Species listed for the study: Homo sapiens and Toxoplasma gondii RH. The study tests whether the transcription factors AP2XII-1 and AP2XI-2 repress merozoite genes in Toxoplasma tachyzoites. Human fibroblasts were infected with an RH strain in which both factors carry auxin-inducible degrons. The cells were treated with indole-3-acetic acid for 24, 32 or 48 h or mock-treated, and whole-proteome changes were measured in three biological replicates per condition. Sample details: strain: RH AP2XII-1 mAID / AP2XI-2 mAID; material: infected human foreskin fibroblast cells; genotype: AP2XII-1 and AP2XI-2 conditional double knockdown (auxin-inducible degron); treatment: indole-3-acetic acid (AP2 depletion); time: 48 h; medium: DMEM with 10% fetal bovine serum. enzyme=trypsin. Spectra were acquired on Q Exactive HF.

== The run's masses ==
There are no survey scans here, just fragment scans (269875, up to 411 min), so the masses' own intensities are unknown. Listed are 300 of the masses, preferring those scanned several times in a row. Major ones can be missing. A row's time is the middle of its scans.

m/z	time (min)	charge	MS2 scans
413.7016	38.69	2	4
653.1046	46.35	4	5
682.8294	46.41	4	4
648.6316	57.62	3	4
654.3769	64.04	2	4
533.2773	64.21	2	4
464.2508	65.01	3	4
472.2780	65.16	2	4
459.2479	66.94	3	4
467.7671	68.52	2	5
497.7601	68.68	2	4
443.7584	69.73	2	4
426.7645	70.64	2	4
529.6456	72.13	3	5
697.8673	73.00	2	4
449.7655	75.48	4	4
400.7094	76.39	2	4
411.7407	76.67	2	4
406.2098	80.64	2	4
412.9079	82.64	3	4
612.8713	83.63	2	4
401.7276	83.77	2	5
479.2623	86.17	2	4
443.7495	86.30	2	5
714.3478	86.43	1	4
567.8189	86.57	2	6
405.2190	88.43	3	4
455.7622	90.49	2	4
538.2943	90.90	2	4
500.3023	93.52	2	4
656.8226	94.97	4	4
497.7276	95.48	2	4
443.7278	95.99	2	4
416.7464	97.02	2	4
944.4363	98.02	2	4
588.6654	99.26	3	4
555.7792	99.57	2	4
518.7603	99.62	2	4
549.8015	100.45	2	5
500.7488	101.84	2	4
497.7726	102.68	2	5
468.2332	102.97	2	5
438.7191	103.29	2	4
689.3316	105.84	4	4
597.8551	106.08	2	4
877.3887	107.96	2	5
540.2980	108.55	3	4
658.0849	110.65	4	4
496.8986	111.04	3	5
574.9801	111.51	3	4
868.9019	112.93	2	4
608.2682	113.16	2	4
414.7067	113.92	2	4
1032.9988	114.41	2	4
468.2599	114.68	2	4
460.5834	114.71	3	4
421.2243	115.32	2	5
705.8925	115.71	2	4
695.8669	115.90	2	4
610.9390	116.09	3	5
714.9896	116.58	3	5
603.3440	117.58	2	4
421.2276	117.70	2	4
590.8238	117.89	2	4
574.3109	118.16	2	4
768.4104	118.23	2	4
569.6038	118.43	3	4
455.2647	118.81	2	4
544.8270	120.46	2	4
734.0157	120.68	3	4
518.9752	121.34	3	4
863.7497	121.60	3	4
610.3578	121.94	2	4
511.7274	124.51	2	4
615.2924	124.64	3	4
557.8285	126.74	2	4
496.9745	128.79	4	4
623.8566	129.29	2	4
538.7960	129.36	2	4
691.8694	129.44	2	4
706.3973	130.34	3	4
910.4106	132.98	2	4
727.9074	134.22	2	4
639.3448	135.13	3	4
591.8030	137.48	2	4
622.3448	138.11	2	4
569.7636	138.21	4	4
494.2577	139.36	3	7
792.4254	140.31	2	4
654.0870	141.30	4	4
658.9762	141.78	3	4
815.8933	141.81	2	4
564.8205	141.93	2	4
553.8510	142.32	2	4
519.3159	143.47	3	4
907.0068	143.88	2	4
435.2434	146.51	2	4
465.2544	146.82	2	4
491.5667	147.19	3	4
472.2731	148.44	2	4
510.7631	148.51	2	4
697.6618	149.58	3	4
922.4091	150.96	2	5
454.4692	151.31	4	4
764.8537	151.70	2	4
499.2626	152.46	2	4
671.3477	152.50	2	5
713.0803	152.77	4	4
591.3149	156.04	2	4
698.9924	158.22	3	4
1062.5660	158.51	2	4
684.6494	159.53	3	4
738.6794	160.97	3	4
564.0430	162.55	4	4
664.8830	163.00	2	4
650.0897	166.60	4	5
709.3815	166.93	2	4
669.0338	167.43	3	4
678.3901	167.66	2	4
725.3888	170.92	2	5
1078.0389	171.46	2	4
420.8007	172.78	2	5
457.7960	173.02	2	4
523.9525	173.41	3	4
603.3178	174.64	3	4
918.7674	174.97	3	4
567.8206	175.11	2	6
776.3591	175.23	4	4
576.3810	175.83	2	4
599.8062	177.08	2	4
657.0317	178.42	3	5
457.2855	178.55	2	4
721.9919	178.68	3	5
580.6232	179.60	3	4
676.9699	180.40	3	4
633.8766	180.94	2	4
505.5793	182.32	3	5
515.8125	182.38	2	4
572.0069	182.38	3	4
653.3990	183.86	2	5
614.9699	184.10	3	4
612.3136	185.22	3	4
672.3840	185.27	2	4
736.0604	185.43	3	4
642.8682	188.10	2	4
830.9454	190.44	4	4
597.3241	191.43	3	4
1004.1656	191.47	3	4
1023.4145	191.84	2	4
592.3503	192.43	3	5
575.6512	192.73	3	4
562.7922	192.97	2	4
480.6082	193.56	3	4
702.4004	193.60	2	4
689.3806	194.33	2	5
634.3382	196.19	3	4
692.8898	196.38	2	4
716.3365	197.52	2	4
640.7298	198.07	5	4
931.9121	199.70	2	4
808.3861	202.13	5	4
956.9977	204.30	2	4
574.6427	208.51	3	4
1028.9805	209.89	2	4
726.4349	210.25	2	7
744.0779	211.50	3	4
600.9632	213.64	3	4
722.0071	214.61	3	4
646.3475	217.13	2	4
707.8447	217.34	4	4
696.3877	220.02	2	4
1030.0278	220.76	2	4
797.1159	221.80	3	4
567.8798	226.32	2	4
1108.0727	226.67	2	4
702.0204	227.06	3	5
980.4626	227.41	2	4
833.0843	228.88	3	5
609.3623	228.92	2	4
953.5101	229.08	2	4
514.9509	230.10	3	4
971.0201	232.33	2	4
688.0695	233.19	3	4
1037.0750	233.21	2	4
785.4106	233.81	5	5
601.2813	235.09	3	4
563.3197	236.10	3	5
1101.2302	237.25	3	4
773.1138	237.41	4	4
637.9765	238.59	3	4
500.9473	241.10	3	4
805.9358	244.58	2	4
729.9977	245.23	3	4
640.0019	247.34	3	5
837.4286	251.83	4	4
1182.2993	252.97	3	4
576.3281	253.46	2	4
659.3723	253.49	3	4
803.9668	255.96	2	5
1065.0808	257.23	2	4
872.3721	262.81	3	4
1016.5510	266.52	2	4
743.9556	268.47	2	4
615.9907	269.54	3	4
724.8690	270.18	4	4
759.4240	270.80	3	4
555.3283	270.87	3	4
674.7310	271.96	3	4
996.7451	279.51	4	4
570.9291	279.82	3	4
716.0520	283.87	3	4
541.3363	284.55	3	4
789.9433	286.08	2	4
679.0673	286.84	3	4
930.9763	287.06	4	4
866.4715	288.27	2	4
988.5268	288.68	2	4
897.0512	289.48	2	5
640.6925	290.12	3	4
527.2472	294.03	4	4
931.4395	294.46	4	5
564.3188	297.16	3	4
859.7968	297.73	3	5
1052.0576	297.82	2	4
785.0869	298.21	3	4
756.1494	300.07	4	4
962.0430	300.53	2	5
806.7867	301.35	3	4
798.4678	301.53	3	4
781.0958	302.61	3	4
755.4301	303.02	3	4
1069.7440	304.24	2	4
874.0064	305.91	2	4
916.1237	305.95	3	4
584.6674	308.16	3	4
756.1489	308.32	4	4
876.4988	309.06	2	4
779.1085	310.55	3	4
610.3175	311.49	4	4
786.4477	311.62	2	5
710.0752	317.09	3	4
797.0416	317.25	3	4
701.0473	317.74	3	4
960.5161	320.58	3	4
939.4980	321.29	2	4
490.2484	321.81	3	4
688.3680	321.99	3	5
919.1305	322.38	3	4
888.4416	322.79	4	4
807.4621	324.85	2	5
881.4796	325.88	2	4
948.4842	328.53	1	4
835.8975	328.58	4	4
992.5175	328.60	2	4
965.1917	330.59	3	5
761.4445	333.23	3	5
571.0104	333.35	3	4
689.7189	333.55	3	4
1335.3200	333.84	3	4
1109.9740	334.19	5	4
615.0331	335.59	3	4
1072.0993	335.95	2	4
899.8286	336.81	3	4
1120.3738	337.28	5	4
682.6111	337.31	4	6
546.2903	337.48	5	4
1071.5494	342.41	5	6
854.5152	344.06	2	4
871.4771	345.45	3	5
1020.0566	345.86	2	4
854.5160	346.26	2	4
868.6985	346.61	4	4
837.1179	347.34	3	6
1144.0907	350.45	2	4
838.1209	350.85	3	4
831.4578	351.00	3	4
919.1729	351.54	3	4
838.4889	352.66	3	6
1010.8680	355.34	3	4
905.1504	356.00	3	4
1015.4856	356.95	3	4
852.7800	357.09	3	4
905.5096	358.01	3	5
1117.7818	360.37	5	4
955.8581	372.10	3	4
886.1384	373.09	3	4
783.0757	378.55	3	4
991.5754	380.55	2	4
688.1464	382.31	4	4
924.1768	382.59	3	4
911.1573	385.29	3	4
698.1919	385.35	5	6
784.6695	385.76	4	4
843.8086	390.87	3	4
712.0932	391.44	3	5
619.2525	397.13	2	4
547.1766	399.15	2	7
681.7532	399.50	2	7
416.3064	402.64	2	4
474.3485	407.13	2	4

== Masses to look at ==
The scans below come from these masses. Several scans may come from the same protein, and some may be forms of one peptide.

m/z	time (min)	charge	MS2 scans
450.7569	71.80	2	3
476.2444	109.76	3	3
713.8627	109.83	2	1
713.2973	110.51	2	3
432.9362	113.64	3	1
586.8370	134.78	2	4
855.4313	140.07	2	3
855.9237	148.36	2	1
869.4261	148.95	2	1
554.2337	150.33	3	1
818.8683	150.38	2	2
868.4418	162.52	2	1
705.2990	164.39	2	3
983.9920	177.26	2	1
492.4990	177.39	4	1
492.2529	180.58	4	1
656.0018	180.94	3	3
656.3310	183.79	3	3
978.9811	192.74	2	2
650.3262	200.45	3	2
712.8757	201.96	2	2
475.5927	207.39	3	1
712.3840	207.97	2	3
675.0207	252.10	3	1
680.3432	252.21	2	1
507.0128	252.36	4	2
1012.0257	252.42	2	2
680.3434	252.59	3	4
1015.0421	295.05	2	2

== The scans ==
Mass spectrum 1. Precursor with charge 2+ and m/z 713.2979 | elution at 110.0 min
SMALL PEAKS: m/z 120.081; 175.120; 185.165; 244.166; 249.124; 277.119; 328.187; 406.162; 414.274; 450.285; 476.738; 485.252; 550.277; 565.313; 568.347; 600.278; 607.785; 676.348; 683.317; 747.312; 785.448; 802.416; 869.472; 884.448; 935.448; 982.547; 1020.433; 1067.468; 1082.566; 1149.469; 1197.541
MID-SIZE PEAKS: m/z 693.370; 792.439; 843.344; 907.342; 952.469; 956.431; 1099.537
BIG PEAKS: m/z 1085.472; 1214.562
Matched peaks: 175.120 -> y1; 485.252 -> y3; 600.278 -> y4; 747.312 -> y5; 907.342 -> y6; 1020.433 -> y7; 1149.469 -> y8; 277.119 -> b2; 406.162 -> b3; 683.317 -> y5-CH4SO; 843.344 -> y6-CH4SO; 956.431 -> y7-CH4SO; 1085.472 -> y8-CH4SO; 249.124 -> a2; 120.081 -> F immonium
Putative IDs:
  FEELC[Carbamidomethyl]M[Oxidation]DYFR [confident, 99%]
Source protein: Heat shock protein 70, putative (BN1205_021100, A0A0F7V4M1, Toxoplasma gondii)
Likely also present: LVDFC[Carbamidomethyl]VQDFKR [z=2] - 328.187 -> b3; 450.285 -> y3; 565.313 -> y4; 693.370 -> y5; 792.439 -> y6; 952.469 -> y7; 1099.537 -> y8; 1214.562 -> y9

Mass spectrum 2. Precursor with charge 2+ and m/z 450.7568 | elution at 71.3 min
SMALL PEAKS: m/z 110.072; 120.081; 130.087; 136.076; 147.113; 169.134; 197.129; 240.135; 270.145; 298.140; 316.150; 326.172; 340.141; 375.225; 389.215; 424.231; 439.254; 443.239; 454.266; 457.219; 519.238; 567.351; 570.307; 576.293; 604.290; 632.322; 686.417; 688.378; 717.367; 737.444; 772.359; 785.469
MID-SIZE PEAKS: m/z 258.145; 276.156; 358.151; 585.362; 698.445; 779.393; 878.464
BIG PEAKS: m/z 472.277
Matched peaks: 147.113 -> y1; 276.156 -> y2; 375.225 -> y3; 472.277 -> y4; 585.362 -> y5; 698.445 -> y6; 316.150 -> b3; 130.087 -> y1-NH3; 258.145 -> y2-H2O; 454.266 -> y4-H2O; 567.351 -> y5-H2O; 298.140 -> b3-H2O; 169.134 -> int(PV-CO); 197.129 -> int(PV); 326.172 -> int(PVE); 439.254 -> int(LPVE)
Putative IDs:
  N[Deamidated]SLLPVEK [confident, 98%]
Source protein: Heat shock protein 70, putative (BN1205_021100, A0A0F7V4M1, Toxoplasma gondii)

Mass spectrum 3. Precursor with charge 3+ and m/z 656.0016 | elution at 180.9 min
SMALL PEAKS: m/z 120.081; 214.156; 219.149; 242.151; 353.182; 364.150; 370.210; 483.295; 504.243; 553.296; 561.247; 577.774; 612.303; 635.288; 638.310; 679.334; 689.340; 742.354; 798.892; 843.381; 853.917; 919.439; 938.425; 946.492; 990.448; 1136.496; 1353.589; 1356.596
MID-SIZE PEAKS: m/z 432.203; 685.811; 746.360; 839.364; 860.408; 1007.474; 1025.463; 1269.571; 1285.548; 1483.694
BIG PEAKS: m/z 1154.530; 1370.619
Matched peaks: 432.203 -> y3; 561.247 -> y4; 689.340 -> y5; 746.360 -> y6; 860.408 -> y7; 1007.474 -> y8; 504.243 -> y8^2+; 1154.530 -> y9; 577.774 -> y9^2+; 1269.571 -> y10; 635.288 -> y10^2+; 1370.619 -> y11; 685.811 -> y11^2+; 1483.694 -> y12; 742.354 -> y12^2+; 798.892 -> y13^2+; 242.151 -> b2; 370.210 -> b3; 483.295 -> b4; 843.381 -> y7-NH3; 990.448 -> y8-NH3; 1353.589 -> y11-NH3; 853.917 -> y14-H2O^2+; 353.182 -> b3-NH3; 214.156 -> a2; 364.150 -> int(TDF); 120.081 -> F immonium
Putative IDs:
  IQQLITDFFNGKEPC[Carbamidomethyl]R [confident, 99%]
Source protein: Heat shock protein 70, putative (BN1205_021100, A0A0F7V4M1, Toxoplasma gondii)

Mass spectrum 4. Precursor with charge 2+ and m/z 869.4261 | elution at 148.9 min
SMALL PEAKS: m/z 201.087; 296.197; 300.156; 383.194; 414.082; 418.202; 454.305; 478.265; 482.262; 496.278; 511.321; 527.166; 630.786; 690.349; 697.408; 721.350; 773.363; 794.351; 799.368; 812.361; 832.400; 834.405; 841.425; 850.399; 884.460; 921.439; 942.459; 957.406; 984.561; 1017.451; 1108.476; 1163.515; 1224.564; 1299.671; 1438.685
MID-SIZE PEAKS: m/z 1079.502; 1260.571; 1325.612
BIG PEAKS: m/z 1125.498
Matched peaks: 418.202 -> y3; 794.351 -> y6; 957.406 -> y7; 1125.498 -> y9; 1224.564 -> y10; 1325.612 -> y11; 1438.685 -> y12; 201.087 -> b2; 300.156 -> b3; 1108.476 -> y9-NH3; 496.278 -> b5-H2O
Putative IDs:
  EAVITVPAYFNDS[Formyl]QR [probable, 85%]
  something else [unlikely, 15%]
Source protein: Heat shock protein 70, putative (BN1205_021100, A0A0F7V4M1, Toxoplasma gondii)

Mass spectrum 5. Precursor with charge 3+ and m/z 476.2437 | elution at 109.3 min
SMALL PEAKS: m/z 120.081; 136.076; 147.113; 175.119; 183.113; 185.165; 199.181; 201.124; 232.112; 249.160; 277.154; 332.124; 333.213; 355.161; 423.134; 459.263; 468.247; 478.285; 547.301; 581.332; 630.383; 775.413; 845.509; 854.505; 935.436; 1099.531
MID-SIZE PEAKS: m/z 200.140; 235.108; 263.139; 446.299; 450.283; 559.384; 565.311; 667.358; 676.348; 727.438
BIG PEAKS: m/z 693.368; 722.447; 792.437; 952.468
Matched peaks: 175.119 -> y1; 450.283 -> y3; 565.311 -> y4; 693.368 -> y5; 792.437 -> y6; 952.468 -> y7; 1099.531 -> y8; 547.301 -> y4-H2O; 676.348 -> y5-NH3; 775.413 -> y6-NH3; 935.436 -> y7-NH3; 185.165 -> a2; 423.134 -> int(DFC[Carbamidomethyl]); 120.081 -> F immonium
Putative IDs:
  LVDFC[Carbamidomethyl]VQDFKR [confident, 99%]
Source protein: Heat shock protein 70, putative (BN1205_021100, A0A0F7V4M1, Toxoplasma gondii)
Likely also present: NLYIISVK [z=2] - 147.113 -> y1; 333.213 -> y3; 446.299 -> y4; 559.384 -> y5; 722.447 -> y6

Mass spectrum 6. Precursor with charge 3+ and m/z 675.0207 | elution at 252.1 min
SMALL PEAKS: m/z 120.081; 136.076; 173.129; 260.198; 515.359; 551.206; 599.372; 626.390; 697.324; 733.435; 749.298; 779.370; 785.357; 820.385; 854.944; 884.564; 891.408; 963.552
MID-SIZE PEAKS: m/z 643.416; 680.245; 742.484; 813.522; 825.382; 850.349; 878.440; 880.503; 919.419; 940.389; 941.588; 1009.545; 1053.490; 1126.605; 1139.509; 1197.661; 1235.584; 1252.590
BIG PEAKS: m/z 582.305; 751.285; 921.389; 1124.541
Matched peaks: 260.198 -> y2; 515.359 -> y5; 643.416 -> y6; 742.484 -> y7; 813.522 -> y8; 884.564 -> y9; 941.588 -> y10; 854.944 -> y17^2+; 749.298 -> b7; 919.419 -> b9; 1139.509 -> b11; 626.390 -> y6-NH3; 173.129 -> a2; 136.076 -> Y immonium
Putative IDs:
  SINPDEAVAYGAAVQAAILK and a sodium ion in place of a proton (+21.982 Da), position not fixed by the fragments [probable, 90%]
Source protein: Heat shock protein 70, putative (BN1205_021100, A0A0F7V4M1, Toxoplasma gondii)

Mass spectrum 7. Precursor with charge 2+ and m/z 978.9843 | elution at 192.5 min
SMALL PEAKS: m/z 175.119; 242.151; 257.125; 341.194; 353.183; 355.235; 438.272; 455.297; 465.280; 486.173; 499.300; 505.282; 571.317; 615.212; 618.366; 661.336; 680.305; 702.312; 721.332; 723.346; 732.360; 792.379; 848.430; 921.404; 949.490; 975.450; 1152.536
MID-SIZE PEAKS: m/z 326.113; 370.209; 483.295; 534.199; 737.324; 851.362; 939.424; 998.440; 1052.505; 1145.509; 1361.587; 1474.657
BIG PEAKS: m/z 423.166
Relative to scan 3, this peptide measures about 9.03 Da lighter. Recurring here: scan 3's b2, b3 and b4. Moved by the same mass: that scan's y3 to 423.166, y5 to 680.305, y6 to 737.324, y7 to 851.362, y8 to 998.440.
Matched peaks: 175.119 -> y1; 326.113 -> y2; 423.166 -> y3; 680.305 -> y5; 737.324 -> y6; 851.362 -> y7; 998.440 -> y8; 1145.509 -> y9; 1361.587 -> y11; 1474.657 -> y12; 242.151 -> b2; 370.209 -> b3; 483.295 -> b4; 534.199 -> y4-H2O; 353.183 -> b3-NH3; 465.280 -> b4-H2O; 455.297 -> a4; 257.125 -> int(QQ); 355.235 -> int(QLI)
Putative IDs:
  IQQLITDFFNGKEPC[Trioxidation]R [probable, 90%]
Source protein: Heat shock protein 70, putative (BN1205_021100, A0A0F7V4M1, Toxoplasma gondii)

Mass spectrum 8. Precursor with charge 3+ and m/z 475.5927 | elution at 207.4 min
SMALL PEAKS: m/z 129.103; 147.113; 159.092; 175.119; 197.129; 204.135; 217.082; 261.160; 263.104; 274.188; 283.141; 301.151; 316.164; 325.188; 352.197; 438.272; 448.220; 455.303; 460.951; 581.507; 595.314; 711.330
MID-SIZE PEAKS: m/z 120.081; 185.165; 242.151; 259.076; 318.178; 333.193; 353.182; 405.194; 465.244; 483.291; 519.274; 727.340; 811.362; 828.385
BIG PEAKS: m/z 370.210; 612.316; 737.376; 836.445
Matched peaks: 147.113 -> y1; 204.135 -> y2; 318.178 -> y3; 465.244 -> y4; 612.316 -> y5; 727.340 -> y6; 828.385 -> y7; 242.151 -> b2; 370.210 -> b3; 483.291 -> b4; 129.103 -> y1-H2O; 301.151 -> y3-NH3; 448.220 -> y4-NH3; 811.362 -> y7-NH3; 519.274 -> y9-NH3^2+; 352.197 -> b3-H2O; 353.182 -> b3-NH3; 217.082 -> int(TD); 263.104 -> int(DF); 120.081 -> F immonium
Putative IDs:
  IQQLITDFFNGK at M+1 [confident, 99%]
Source protein: Heat shock protein 70, putative (BN1205_021100, A0A0F7V4M1, Toxoplasma gondii)

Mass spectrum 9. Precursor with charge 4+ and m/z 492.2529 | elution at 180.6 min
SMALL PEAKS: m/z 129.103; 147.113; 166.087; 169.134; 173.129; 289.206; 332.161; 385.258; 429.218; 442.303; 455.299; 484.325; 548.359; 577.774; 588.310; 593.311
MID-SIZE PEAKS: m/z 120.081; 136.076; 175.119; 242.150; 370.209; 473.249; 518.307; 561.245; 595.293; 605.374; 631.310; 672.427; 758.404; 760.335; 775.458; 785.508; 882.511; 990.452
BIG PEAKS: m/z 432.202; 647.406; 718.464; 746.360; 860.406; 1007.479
The same neutral mass as scan 3, in a different charge state and at about the same time. Recurring here: scan 3's b2, b3, y3, y4, y6, y7, y8 and y9^2+.
Matched peaks: 175.119 -> y1; 432.202 -> y3; 561.245 -> y4; 746.360 -> y6; 860.406 -> y7; 1007.479 -> y8; 577.774 -> y9^2+; 242.150 -> b2; 370.209 -> b3; 990.452 -> y8-NH3; 120.081 -> F immonium
Putative IDs:
  IQQLITDFFNGKEPC[Carbamidomethyl]R [confident, 99%]
Source protein: Heat shock protein 70, putative (BN1205_021100, A0A0F7V4M1, Toxoplasma gondii)

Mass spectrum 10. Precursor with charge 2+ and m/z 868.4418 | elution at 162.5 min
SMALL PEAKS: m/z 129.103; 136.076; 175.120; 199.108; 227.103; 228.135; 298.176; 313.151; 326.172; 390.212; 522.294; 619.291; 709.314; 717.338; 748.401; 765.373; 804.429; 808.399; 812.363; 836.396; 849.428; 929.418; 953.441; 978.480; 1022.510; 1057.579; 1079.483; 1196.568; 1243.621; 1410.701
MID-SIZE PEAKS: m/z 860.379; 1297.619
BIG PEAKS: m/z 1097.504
Matched peaks: 175.120 -> y1; 390.212 -> y3; 929.418 -> y7; 1097.504 -> y9; 1196.568 -> y10; 1297.619 -> y11; 1410.701 -> y12; 227.103 -> b2; 326.172 -> b3; 1079.483 -> y9-H2O; 522.294 -> b5-H2O; 199.108 -> a2; 298.176 -> a3; 136.076 -> Y immonium
Putative IDs:
  [Delta:H(2)C(2)]-EAVITVPAYFNDSQR [probable, 85%]
  something else [unlikely, 15%]
Source protein: Heat shock protein 70, putative (BN1205_021100, A0A0F7V4M1, Toxoplasma gondii)

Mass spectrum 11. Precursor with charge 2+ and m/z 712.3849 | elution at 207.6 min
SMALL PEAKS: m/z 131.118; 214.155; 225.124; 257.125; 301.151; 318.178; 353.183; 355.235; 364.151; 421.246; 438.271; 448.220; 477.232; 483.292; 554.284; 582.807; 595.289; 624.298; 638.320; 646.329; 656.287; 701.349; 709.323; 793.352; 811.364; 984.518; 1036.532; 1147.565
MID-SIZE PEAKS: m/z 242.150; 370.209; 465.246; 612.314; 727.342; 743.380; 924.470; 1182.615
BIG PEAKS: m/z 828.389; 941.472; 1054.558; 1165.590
Against scan 9, the neutral mass is about 542.23 Da lighter. Shared peaks include that scan's b2 and b3. Shifted by that mass: that scan's y7 to 318.178 (y3 here), y8 to 465.246 (y4 here).
Matched peaks: 318.178 -> y3; 465.246 -> y4; 612.314 -> y5; 727.342 -> y6; 828.389 -> y7; 941.472 -> y8; 1054.558 -> y9; 1182.615 -> y10; 242.150 -> b2; 370.209 -> b3; 483.292 -> b4; 301.151 -> y3-NH3; 448.220 -> y4-NH3; 595.289 -> y5-NH3; 811.364 -> y7-NH3; 1165.590 -> y10-NH3; 582.807 -> y10-H2O^2+; 225.124 -> b2-NH3; 353.183 -> b3-NH3; 214.155 -> a2; 257.125 -> int(QQ); 355.235 -> int(QLI); 364.151 -> int(TDF); 477.232 -> int(ITDF)
Putative IDs:
  IQQLITDFFNGK [confident, 99%]
Source protein: Heat shock protein 70, putative (BN1205_021100, A0A0F7V4M1, Toxoplasma gondii)

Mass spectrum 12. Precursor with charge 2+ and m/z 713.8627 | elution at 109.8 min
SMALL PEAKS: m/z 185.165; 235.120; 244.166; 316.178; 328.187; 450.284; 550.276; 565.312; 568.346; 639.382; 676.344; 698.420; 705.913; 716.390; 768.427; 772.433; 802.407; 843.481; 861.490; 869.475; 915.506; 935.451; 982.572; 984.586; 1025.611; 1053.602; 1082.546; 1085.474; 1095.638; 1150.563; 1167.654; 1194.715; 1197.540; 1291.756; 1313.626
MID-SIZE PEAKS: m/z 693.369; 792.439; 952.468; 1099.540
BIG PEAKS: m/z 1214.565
Same neutral mass as scan 5, in a different charge state. Recurring here: that scan's y3, y4, y5, y6, y7 and y8.
Matched peaks: 450.284 -> y3; 565.312 -> y4; 693.369 -> y5; 792.439 -> y6; 952.468 -> y7; 1099.540 -> y8; 550.276 -> y8^2+; 1214.565 -> y9; 1313.626 -> y10; 328.187 -> b3; 676.344 -> y5-NH3; 935.451 -> y7-NH3; 1197.540 -> y9-NH3; 185.165 -> a2
Putative IDs:
  LVDFC[Carbamidomethyl]VQDFKR [confident, 99%]
Source protein: Heat shock protein 70, putative (BN1205_021100, A0A0F7V4M1, Toxoplasma gondii)

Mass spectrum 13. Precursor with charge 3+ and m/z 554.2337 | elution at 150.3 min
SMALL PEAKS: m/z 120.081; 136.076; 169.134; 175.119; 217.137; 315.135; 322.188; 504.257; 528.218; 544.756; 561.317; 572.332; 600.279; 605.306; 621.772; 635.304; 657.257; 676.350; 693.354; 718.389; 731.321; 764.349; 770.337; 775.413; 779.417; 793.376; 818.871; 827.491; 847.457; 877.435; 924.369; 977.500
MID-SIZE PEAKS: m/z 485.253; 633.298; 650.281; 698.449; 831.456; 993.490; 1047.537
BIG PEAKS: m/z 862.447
Compared with scan 1, the neutral mass is about 235.10 Da heavier. Recurring here: that scan's y1, y3 and y4.
Matched peaks: 175.119 -> y1; 322.188 -> y2; 485.253 -> y3; 600.279 -> y4; 731.321 -> y5; 528.218 -> b4; 657.257 -> b5; 770.337 -> b6; 120.081 -> F immonium; 136.076 -> Y immonium
Putative IDs:
  ARFEELC[Carbamidomethyl]MDYFR, carrying an aluminium ion in place of three protons (+23.958 Da) at an undetermined site [probable, 90%]
Source protein: Heat shock protein 70, putative (BN1205_021100, A0A0F7V4M1, Toxoplasma gondii)

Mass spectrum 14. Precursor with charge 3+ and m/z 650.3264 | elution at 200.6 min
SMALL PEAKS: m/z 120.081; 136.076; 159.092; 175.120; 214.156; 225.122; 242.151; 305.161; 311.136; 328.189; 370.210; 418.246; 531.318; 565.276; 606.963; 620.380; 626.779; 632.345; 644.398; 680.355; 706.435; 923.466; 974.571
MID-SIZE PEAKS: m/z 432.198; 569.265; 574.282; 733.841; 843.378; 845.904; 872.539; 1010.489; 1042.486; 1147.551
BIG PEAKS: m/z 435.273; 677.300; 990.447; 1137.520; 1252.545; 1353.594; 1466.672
Relative to scan 9, this peptide measures about 17.03 Da lighter. Recurring here: scan 9's b2, b3 and y1. Moved by the same mass, divided by the ion's charge: that scan's y7 to 843.378, y8 to 990.447, y9^2+ to 569.265.
Matched peaks: 175.120 -> y1; 843.378 -> y7; 990.447 -> y8; 1137.520 -> y9; 569.265 -> y9^2+; 1252.545 -> y10; 626.779 -> y10^2+; 1353.594 -> y11; 677.300 -> y11^2+; 1466.672 -> y12; 733.841 -> y12^2+; 242.151 -> b2; 370.210 -> b3; 845.904 -> y14-NH3^2+; 225.122 -> b2-NH3; 214.156 -> a2; 120.081 -> F immonium
Putative IDs:
  IQQLITDFFN[Ammonia-loss]GKEPC[Carbamidomethyl]R [likely, 70%]
  something else [unlikely, 30%]
Source protein: Heat shock protein 70, putative (BN1205_021100, A0A0F7V4M1, Toxoplasma gondii), if the peptide is right

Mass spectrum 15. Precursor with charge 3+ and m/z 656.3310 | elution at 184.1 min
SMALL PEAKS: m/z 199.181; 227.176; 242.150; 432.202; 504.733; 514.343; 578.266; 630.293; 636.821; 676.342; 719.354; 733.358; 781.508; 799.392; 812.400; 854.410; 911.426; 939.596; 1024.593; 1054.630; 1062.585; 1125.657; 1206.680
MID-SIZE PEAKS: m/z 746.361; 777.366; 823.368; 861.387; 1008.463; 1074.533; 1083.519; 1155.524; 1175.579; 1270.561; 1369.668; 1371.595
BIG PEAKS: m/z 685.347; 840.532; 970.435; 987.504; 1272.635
Compared with scan 3, this peptide measures about 0.99 Da heavier. Recurring here: that scan's b2, y3 and y6. Moved by the same mass, divided by the ion's charge: that scan's y7 to 861.387, y8 to 1008.463, y8^2+ to 504.733, y9 to 1155.524, y9^2+ to 578.266.
Matched peaks: 432.202 -> y3; 746.361 -> y6; 861.387 -> y7; 1008.463 -> y8; 504.733 -> y8^2+; 1155.524 -> y9; 578.266 -> y9^2+; 1270.561 -> y10; 1371.595 -> y11; 799.392 -> y13^2+; 242.150 -> b2; 854.410 -> y14-H2O^2+
Putative IDs:
  IQQLITDFFN[Deamidated]GKEPC[Carbamidomethyl]R [confident, 99%]
Source protein: Heat shock protein 70, putative (BN1205_021100, A0A0F7V4M1, Toxoplasma gondii)

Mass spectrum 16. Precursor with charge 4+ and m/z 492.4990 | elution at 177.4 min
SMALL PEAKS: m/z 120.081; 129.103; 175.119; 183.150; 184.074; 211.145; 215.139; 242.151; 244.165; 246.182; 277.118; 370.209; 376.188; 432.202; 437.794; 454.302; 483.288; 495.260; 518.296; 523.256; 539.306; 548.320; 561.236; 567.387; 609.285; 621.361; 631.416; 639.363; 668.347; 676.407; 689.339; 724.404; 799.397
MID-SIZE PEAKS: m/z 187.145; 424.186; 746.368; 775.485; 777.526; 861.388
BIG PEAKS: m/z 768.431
The same neutral mass as scan 15, in a different charge state, but 7 min earlier. The peaks in common include scan 15's b2, y3, y6, y7 and y13^2+.
Matched peaks: 175.119 -> y1; 432.202 -> y3; 561.236 -> y4; 689.339 -> y5; 746.368 -> y6; 861.388 -> y7; 424.186 -> y10^3+; 799.397 -> y13^2+; 242.151 -> b2; 370.209 -> b3; 483.288 -> b4; 120.081 -> F immonium
Putative IDs:
  IQQLITDFFN[Deamidated]GKEPC[Carbamidomethyl]R [confident, 98%]
Source protein: Heat shock protein 70, putative (BN1205_021100, A0A0F7V4M1, Toxoplasma gondii)

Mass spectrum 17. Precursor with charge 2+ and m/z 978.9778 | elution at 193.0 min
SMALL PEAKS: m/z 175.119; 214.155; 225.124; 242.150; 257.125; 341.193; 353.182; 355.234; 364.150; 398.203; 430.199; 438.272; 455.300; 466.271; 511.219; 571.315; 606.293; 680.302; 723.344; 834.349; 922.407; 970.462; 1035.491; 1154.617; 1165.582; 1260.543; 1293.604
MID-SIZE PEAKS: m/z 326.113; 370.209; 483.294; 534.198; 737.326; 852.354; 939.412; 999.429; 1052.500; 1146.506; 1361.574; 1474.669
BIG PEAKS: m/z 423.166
The same precursor as scan 7 and at about the same time. Shared peaks include scan 7's b4, y1, y2, y3, y5, y6, y11 and y12.
Matched peaks: 175.119 -> y1; 326.113 -> y2; 423.166 -> y3; 680.302 -> y5; 737.326 -> y6; 1260.543 -> y10; 1361.574 -> y11; 1474.669 -> y12; 242.150 -> b2; 370.209 -> b3; 483.294 -> b4; 534.198 -> y4-H2O; 834.349 -> y7-NH3; 225.124 -> b2-NH3; 353.182 -> b3-NH3; 466.271 -> b4-NH3; 214.155 -> a2; 455.300 -> a4; 970.462 -> parent-NH3^2+; 257.125 -> int(QQ); 355.234 -> int(QLI); 364.150 -> int(TDF); 511.219 -> int(TDFF)
Putative IDs:
  IQQLITDFFNGKEPC[Trioxidation]R [probable, 90%]
Source protein: Heat shock protein 70, putative (BN1205_021100, A0A0F7V4M1, Toxoplasma gondii)

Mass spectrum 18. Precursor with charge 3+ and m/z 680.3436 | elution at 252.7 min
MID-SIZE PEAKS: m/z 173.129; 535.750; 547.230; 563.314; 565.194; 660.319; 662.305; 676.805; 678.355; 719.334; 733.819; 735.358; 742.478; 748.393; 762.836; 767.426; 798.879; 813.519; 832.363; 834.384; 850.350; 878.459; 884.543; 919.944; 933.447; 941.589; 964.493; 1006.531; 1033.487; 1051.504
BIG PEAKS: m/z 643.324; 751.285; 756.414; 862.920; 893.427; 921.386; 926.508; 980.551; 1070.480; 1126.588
Matched peaks: 742.478 -> y7; 813.519 -> y8; 884.543 -> y9; 941.589 -> y10; 862.920 -> y17^2+; 919.944 -> y18^2+; 565.194 -> b5; 173.129 -> a2
Putative IDs:
  SINPDEAVAYGAAVQAAILK, carrying a calcium ion in place of two protons (+37.947 Da) at an undetermined site [possible, 40%]
  something else [possible, 60%]
Source protein: Heat shock protein 70, putative (BN1205_021100, A0A0F7V4M1, Toxoplasma gondii), if the peptide is right

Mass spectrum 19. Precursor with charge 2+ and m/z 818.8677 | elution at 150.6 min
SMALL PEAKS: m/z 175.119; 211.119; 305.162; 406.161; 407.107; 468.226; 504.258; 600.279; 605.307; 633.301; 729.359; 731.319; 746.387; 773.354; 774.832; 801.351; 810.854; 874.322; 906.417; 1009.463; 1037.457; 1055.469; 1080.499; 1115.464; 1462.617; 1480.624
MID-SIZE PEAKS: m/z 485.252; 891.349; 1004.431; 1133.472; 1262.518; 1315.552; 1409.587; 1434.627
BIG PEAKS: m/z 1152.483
Against scan 13, the neutral mass is about 23.96 Da lighter. Shared peaks include scan 13's y1, y3, y4 and y5. Shifted by that mass: that scan's b4 to 504.258, b5 to 633.301, b6 to 746.387.
Matched peaks: 175.119 -> y1; 485.252 -> y3; 600.279 -> y4; 731.319 -> y5; 891.349 -> y6; 1004.431 -> y7; 1133.472 -> y8; 1262.518 -> y9; 1409.587 -> y10; 504.258 -> b4; 633.301 -> b5; 746.387 -> b6; 906.417 -> b7; 1037.457 -> b8; 1152.483 -> b9; 1315.552 -> b10; 1462.617 -> b11; 305.162 -> y2-NH3; 468.226 -> y3-NH3; 874.322 -> y6-NH3; 1115.464 -> y8-H2O; 774.832 -> y11-NH3^2+; 211.119 -> b2-NH3; 729.359 -> b6-NH3; 605.307 -> a5; 1009.463 -> a8; 1434.627 -> a11; 406.161 -> int(FEE); 407.107 -> int(C[Carbamidomethyl]MD)
Putative IDs:
  ARFEELC[Carbamidomethyl]MDYFR [confident, 99%]
Source protein: Heat shock protein 70, putative (BN1205_021100, A0A0F7V4M1, Toxoplasma gondii)

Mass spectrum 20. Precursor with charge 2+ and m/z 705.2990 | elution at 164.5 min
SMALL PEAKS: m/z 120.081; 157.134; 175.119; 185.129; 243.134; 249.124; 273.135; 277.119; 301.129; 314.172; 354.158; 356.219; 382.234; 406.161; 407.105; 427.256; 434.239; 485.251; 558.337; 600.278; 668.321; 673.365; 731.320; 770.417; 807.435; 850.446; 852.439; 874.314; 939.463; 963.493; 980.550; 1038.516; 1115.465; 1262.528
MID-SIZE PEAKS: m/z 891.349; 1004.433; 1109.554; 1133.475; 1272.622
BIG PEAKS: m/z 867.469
Against scan 1, this peptide measures about 16.00 Da lighter. Shared peaks include scan 1's b2, b3, y1, y3 and y4. Shifted by that mass: that scan's y5 to 731.320, y6 to 891.349, y7 to 1004.433, y8 to 1133.475.
Matched peaks: 175.119 -> y1; 485.251 -> y3; 600.278 -> y4; 731.320 -> y5; 891.349 -> y6; 1004.433 -> y7; 1133.475 -> y8; 1262.528 -> y9; 277.119 -> b2; 406.161 -> b3; 1115.465 -> y8-H2O; 249.124 -> a2; 407.105 -> int(C[Carbamidomethyl]MD); 120.081 -> F immonium
Putative IDs:
  FEELC[Carbamidomethyl]MDYFR [confident, 99%]
Source protein: Heat shock protein 70, putative (BN1205_021100, A0A0F7V4M1, Toxoplasma gondii)
Likely also present: ALELLPPDIQAAR [z=2] - 185.129 -> b2; 314.172 -> b3; 427.256 -> b4; 558.337 -> y5; 673.365 -> y6; 770.417 -> y7; 867.469 -> y8; 980.550 -> y9

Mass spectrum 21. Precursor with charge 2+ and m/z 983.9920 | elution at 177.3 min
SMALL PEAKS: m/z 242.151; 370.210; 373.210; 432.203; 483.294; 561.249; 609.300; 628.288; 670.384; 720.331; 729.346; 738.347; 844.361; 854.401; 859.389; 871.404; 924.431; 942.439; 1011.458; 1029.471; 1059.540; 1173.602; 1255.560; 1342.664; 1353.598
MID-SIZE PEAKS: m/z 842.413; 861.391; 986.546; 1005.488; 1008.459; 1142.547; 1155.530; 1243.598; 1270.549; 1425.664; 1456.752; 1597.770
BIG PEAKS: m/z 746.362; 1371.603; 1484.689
The same neutral mass as scan 15, in a different charge state, but 7 min earlier. Shared peaks include scan 15's b2, y3, y6, y7, y8, y9, y10 and y11.
Matched peaks: 432.203 -> y3; 561.249 -> y4; 746.362 -> y6; 861.391 -> y7; 1008.459 -> y8; 1155.530 -> y9; 1270.549 -> y10; 1371.603 -> y11; 1484.689 -> y12; 1597.770 -> y13; 242.151 -> b2; 370.210 -> b3; 483.294 -> b4; 844.361 -> y7-NH3; 1353.598 -> y11-H2O
Putative IDs:
  IQQLITDFFN[Deamidated]GKEPC[Carbamidomethyl]R [confident, 99%]
Source protein: Heat shock protein 70, putative (BN1205_021100, A0A0F7V4M1, Toxoplasma gondii)

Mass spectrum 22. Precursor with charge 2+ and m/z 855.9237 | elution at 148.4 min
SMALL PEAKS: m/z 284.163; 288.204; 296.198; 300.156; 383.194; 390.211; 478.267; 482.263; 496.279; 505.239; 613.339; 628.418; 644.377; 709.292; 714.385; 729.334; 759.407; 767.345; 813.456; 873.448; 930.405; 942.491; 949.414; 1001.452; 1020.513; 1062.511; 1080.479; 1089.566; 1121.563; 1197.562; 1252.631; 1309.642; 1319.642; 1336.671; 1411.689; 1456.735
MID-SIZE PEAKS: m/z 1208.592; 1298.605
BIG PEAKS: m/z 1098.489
Relative to scan 4, this peptide measures about 27.00 Da lighter. Shared peaks include that scan's b3. Moved by the same mass: that scan's y6 to 767.345, y7 to 930.405, y9 to 1098.489, y10 to 1197.562, y11 to 1298.605.
Matched peaks: 390.211 -> y3; 505.239 -> y4; 767.345 -> y6; 930.405 -> y7; 1098.489 -> y9; 1197.562 -> y10; 1298.605 -> y11; 1411.689 -> y12; 300.156 -> b3; 1080.479 -> y9-H2O; 496.279 -> b5-H2O
Putative IDs:
  EAVITVPAYFN[Deamidated]DSQR [probable, 95%]
Source protein: Heat shock protein 70, putative (BN1205_021100, A0A0F7V4M1, Toxoplasma gondii)

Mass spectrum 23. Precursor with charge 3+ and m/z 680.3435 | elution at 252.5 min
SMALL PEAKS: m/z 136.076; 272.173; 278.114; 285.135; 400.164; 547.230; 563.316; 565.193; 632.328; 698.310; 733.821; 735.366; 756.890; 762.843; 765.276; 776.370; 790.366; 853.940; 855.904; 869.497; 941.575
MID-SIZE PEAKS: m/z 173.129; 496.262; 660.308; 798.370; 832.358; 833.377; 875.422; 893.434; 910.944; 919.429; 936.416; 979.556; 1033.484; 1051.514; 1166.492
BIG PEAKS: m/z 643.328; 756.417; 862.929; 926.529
Matched peaks: none
Putative IDs: no confident match

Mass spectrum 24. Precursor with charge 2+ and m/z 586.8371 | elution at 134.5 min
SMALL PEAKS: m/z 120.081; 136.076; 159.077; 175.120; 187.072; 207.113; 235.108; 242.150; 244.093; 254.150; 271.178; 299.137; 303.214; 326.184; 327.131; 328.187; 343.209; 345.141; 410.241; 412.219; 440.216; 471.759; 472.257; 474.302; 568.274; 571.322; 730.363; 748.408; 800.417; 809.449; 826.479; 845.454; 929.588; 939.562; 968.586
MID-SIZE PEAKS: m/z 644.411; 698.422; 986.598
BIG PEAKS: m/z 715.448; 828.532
Matched peaks: 175.120 -> y1; 474.302 -> y4; 644.411 -> y6; 715.448 -> y7; 828.532 -> y8; 929.588 -> y9; 986.598 -> y10; 187.072 -> b2; 244.093 -> b3; 345.141 -> b4; 271.178 -> y2-NH3; 698.422 -> y7-NH3; 968.586 -> y10-H2O; 327.131 -> b4-H2O; 440.216 -> b5-H2O; 568.274 -> b7-H2O; 159.077 -> a2; 242.150 -> int(IAG)
Putative IDs:
  DAGTIAGLSVLR [confident, 99%]
Source protein: Heat shock protein 70, putative (BN1205_021100, A0A0F7V4M1, Toxoplasma gondii)

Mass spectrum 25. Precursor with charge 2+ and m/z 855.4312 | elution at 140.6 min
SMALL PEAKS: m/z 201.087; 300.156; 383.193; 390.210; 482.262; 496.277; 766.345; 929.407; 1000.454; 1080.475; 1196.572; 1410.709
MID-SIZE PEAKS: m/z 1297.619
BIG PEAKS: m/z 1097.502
Compared with scan 22, the neutral mass is about 0.99 Da lighter. Recurring here: that scan's b3 and y3. Shifted by that mass: that scan's y6 to 766.345, y7 to 929.407, y9 to 1097.502, y10 to 1196.572, y11 to 1297.619.
Matched peaks: 390.210 -> y3; 766.345 -> y6; 929.407 -> y7; 1000.454 -> y8; 1097.502 -> y9; 1196.572 -> y10; 1297.619 -> y11; 1410.709 -> y12; 201.087 -> b2; 300.156 -> b3; 1080.475 -> y9-NH3; 496.277 -> b5-H2O
Putative IDs:
  EAVITVPAYFNDSQR [confident, 99%]
Source protein: Heat shock protein 70, putative (BN1205_021100, A0A0F7V4M1, Toxoplasma gondii)

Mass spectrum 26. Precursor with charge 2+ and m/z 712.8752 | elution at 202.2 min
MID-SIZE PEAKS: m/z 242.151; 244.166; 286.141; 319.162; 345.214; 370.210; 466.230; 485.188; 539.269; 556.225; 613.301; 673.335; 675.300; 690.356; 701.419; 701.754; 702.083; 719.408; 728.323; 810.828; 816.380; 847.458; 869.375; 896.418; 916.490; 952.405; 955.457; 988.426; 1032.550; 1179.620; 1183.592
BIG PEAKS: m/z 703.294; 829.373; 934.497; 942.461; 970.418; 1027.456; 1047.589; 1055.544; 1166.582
Relative to scan 11, the neutral mass is about 0.98 Da heavier. Recurring here: that scan's b2 and b3. Moved by the same mass: scan 11's y3 to 319.162, y4 to 466.230, y5 to 613.301, y6 to 728.323, y7 to 829.373.
Matched peaks: 319.162 -> y3; 466.230 -> y4; 613.301 -> y5; 728.323 -> y6; 829.373 -> y7; 942.461 -> y8; 1055.544 -> y9; 1183.592 -> y10; 242.151 -> b2; 370.210 -> b3; 1166.582 -> y10-NH3
Putative IDs:
  IQQLITDFFN[Deamidated]GK [probable, 95%]
Source protein: Heat shock protein 70, putative (BN1205_021100, A0A0F7V4M1, Toxoplasma gondii)

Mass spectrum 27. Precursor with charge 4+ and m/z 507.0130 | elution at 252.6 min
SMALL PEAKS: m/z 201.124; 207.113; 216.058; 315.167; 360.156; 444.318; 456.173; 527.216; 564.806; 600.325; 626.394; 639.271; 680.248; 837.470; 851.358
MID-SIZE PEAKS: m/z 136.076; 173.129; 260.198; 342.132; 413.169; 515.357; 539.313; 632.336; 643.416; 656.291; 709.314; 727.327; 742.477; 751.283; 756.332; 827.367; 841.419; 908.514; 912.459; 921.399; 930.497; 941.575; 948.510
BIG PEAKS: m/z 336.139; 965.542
Matched peaks: none
Putative IDs: unassigned

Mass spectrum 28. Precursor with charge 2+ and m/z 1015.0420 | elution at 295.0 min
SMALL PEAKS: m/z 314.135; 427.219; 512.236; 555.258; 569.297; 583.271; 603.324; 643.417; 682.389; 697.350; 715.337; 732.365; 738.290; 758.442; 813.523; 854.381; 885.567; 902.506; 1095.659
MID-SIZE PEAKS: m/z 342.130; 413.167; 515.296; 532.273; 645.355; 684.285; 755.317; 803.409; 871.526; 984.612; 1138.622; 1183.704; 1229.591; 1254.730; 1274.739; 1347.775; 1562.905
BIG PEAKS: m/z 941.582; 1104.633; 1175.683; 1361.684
Matched peaks: 643.417 -> y6; 813.523 -> y8; 941.582 -> y10; 1104.633 -> y11; 1175.683 -> y12; 1274.739 -> y13; 684.285 -> b6; 755.317 -> b7; 854.381 -> b8; 738.290 -> b7-NH3; 342.130 -> int(PDE); 413.167 -> int(PDEA); 512.236 -> int(PDEAV); 583.271 -> int(PDEAVA)
Putative IDs:
  [Formyl]-SINPDEAVAYGAAVQAAILK [unlikely, 15%]
  S[Formyl]INPDEAVAYGAAVQAAILK [unlikely, 15%]
  something else [likely, 70%]
The site of the modification is ambiguous.
Source protein: Heat shock protein 70, putative (BN1205_021100, A0A0F7V4M1, Toxoplasma gondii), if the peptide is right

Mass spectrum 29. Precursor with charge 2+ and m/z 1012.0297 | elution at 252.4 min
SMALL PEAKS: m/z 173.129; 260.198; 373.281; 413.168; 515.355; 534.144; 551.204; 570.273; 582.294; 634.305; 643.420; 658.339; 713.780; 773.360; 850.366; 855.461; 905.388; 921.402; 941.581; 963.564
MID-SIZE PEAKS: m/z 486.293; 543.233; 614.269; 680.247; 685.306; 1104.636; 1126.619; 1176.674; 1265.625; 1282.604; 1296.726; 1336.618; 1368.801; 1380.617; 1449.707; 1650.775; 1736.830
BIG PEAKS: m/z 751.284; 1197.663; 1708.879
Same neutral mass and time as scan 6, whose y2, y5, y6 and y10 recur. So it is probably the same peptide, although on its own this scan gives no match.
Matched peaks: none
Putative IDs: unidentified

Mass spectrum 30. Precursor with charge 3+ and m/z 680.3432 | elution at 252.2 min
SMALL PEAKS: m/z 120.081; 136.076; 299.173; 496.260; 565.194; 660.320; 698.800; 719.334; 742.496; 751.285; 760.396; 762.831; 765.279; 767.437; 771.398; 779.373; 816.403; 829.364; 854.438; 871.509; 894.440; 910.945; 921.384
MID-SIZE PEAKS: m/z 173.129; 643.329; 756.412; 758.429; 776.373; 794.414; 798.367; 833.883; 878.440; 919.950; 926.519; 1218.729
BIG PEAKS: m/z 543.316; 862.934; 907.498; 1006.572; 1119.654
Matched peaks: 742.496 -> y7; 862.934 -> y17^2+; 919.950 -> y18^2+; 565.194 -> b5; 765.279 -> b7; 910.945 -> y18-H2O^2+; 173.129 -> a2; 136.076 -> Y immonium
Putative IDs:
  SINPDEAVAYGAAVQAAILK and a calcium ion in place of two protons (+37.947 Da), position not fixed by the fragments [unlikely, 35%]
  something else [likely, 65%]
Source protein: Heat shock protein 70, putative (BN1205_021100, A0A0F7V4M1, Toxoplasma gondii), if the peptide is right

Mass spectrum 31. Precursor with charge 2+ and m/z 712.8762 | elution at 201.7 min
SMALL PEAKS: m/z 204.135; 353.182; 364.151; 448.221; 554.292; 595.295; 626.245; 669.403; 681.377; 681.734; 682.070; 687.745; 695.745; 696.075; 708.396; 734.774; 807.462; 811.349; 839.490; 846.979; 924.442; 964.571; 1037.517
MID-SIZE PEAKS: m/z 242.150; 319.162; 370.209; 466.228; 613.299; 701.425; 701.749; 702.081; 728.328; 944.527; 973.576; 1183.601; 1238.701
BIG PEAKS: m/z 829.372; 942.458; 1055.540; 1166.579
The same precursor as scan 26 and at about the same time. Recurring here: scan 26's y3, y4, y5, y6, y7, y8, y9 and y10.
Matched peaks: 204.135 -> y2; 319.162 -> y3; 466.228 -> y4; 613.299 -> y5; 728.328 -> y6; 829.372 -> y7; 942.458 -> y8; 1055.540 -> y9; 1183.601 -> y10; 242.150 -> b2; 370.209 -> b3; 448.221 -> y4-H2O; 924.442 -> y8-H2O; 1166.579 -> y10-NH3; 353.182 -> b3-NH3; 364.151 -> int(TDF)
Putative IDs:
  IQQLITDFFN[Deamidated]GK [confident, 99%]
Source protein: Heat shock protein 70, putative (BN1205_021100, A0A0F7V4M1, Toxoplasma gondii)

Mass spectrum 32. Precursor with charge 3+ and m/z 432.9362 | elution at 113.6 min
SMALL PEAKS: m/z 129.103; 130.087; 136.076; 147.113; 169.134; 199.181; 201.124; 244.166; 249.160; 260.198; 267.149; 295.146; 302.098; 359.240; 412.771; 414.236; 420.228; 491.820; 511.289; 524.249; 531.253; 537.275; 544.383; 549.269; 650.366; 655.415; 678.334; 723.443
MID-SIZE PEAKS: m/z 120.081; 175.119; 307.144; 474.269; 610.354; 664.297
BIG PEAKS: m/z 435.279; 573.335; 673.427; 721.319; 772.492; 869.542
Matched peaks: 147.113 -> y1; 260.198 -> y2; 544.383 -> y4; 673.427 -> y5; 772.492 -> y6; 869.542 -> y7; 435.279 -> y7^2+; 491.820 -> y8^2+; 129.103 -> y1-H2O; 130.087 -> y1-NH3; 655.415 -> y5-H2O; 414.236 -> int(VEK[Carbamidomethyl]); 511.289 -> int(PVEK[Carbamidomethyl]); 610.354 -> int(PVEK[Carbamidomethyl]V); 723.443 -> int(PVEK[Carbamidomethyl]VL)
Putative IDs:
  NSLLPVEK[Carbamidomethyl]VLK [likely, 75%]
  something else [unlikely, 25%]
Source protein: Heat shock protein 70, putative (BN1205_021100, A0A0F7V4M1, Toxoplasma gondii), if the peptide is right

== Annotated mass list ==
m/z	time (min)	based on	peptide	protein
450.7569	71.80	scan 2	N[Deamidated]SLLPVEK	Heat shock protein 70, putative (A0A0F7V4M1)
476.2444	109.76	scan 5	LVDFC[Carbamidomethyl]VQDFKR	Heat shock protein 70, putative (A0A0F7V4M1)
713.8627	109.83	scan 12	LVDFC[Carbamidomethyl]VQDFKR	Heat shock protein 70, putative (A0A0F7V4M1)
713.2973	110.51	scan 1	FEELC[Carbamidomethyl]M[Oxidation]DYFR	Heat shock protein 70, putative (A0A0F7V4M1)
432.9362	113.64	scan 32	NSLLPVEK[Carbamidomethyl]VLK (uncertain)	Heat shock protein 70, putative (A0A0F7V4M1), if the peptide is right
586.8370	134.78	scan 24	DAGTIAGLSVLR	Heat shock protein 70, putative (A0A0F7V4M1)
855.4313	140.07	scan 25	EAVITVPAYFNDSQR	Heat shock protein 70, putative (A0A0F7V4M1)
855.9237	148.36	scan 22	EAVITVPAYFN[Deamidated]DSQR	Heat shock protein 70, putative (A0A0F7V4M1)
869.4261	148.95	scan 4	EAVITVPAYFNDS[Formyl]QR	Heat shock protein 70, putative (A0A0F7V4M1)
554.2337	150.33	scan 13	ARFEELC[Carbamidomethyl]MDYFR with an aluminium ion in place of three protons (+23.958 Da) (unlocalised)	Heat shock protein 70, putative (A0A0F7V4M1)
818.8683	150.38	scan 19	ARFEELC[Carbamidomethyl]MDYFR	Heat shock protein 70, putative (A0A0F7V4M1)
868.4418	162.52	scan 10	[Delta:H(2)C(2)]-EAVITVPAYFNDSQR	Heat shock protein 70, putative (A0A0F7V4M1)
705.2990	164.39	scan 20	FEELC[Carbamidomethyl]MDYFR	Heat shock protein 70, putative (A0A0F7V4M1)
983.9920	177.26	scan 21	IQQLITDFFN[Deamidated]GKEPC[Carbamidomethyl]R	Heat shock protein 70, putative (A0A0F7V4M1)
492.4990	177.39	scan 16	IQQLITDFFN[Deamidated]GKEPC[Carbamidomethyl]R	Heat shock protein 70, putative (A0A0F7V4M1)
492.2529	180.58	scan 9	IQQLITDFFNGKEPC[Carbamidomethyl]R	Heat shock protein 70, putative (A0A0F7V4M1)
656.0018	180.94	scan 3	IQQLITDFFNGKEPC[Carbamidomethyl]R	Heat shock protein 70, putative (A0A0F7V4M1)
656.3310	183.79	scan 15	IQQLITDFFN[Deamidated]GKEPC[Carbamidomethyl]R	Heat shock protein 70, putative (A0A0F7V4M1)
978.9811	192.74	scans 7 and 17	IQQLITDFFNGKEPC[Trioxidation]R	Heat shock protein 70, putative (A0A0F7V4M1)
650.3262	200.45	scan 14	IQQLITDFFN[Ammonia-loss]GKEPC[Carbamidomethyl]R (uncertain)	Heat shock protein 70, putative (A0A0F7V4M1), if the peptide is right
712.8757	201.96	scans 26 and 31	IQQLITDFFN[Deamidated]GK	Heat shock protein 70, putative (A0A0F7V4M1)
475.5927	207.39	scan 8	IQQLITDFFNGK at M+1	Heat shock protein 70, putative (A0A0F7V4M1)
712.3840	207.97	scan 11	IQQLITDFFNGK	Heat shock protein 70, putative (A0A0F7V4M1)
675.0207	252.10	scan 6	SINPDEAVAYGAAVQAAILK with a sodium ion in place of a proton (+21.982 Da) (unlocalised)	Heat shock protein 70, putative (A0A0F7V4M1)
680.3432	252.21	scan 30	SINPDEAVAYGAAVQAAILK + a calcium ion in place of two protons (+37.947 Da) (site open) (only a guess)	Heat shock protein 70, putative (A0A0F7V4M1), if the peptide is right
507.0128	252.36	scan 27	not assigned	-
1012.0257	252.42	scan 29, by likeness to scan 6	SINPDEAVAYGAAVQAAILK with a sodium ion in place of a proton (+21.982 Da); the site is not settled	Heat shock protein 70, putative (A0A0F7V4M1)
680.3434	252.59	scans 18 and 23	SINPDEAVAYGAAVQAAILK + a calcium ion in place of two protons (+37.947 Da) (site open) (only a guess)	Heat shock protein 70, putative (A0A0F7V4M1), if the peptide is right
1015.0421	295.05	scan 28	[Formyl]-SINPDEAVAYGAAVQAAILK (only a guess)	Heat shock protein 70, putative (A0A0F7V4M1), if the peptide is right

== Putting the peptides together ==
- Scans 1, 2, 3, 4, 5, 6, 7, 8, 9, 10, 11, 12, 13, 15, 16, 17, 19, 20, 21, 22, 24, 25, 26 and 31: 9 peptides of Heat shock protein 70, putative (BN1205_021100, A0A0F7V4M1, Toxoplasma gondii). These scans cover residues 142-156, 161-172, 238-248, 302-321 and 348-383 of its 667 residues. Scans 14, 18, 28, 30 and 32 may belong here too.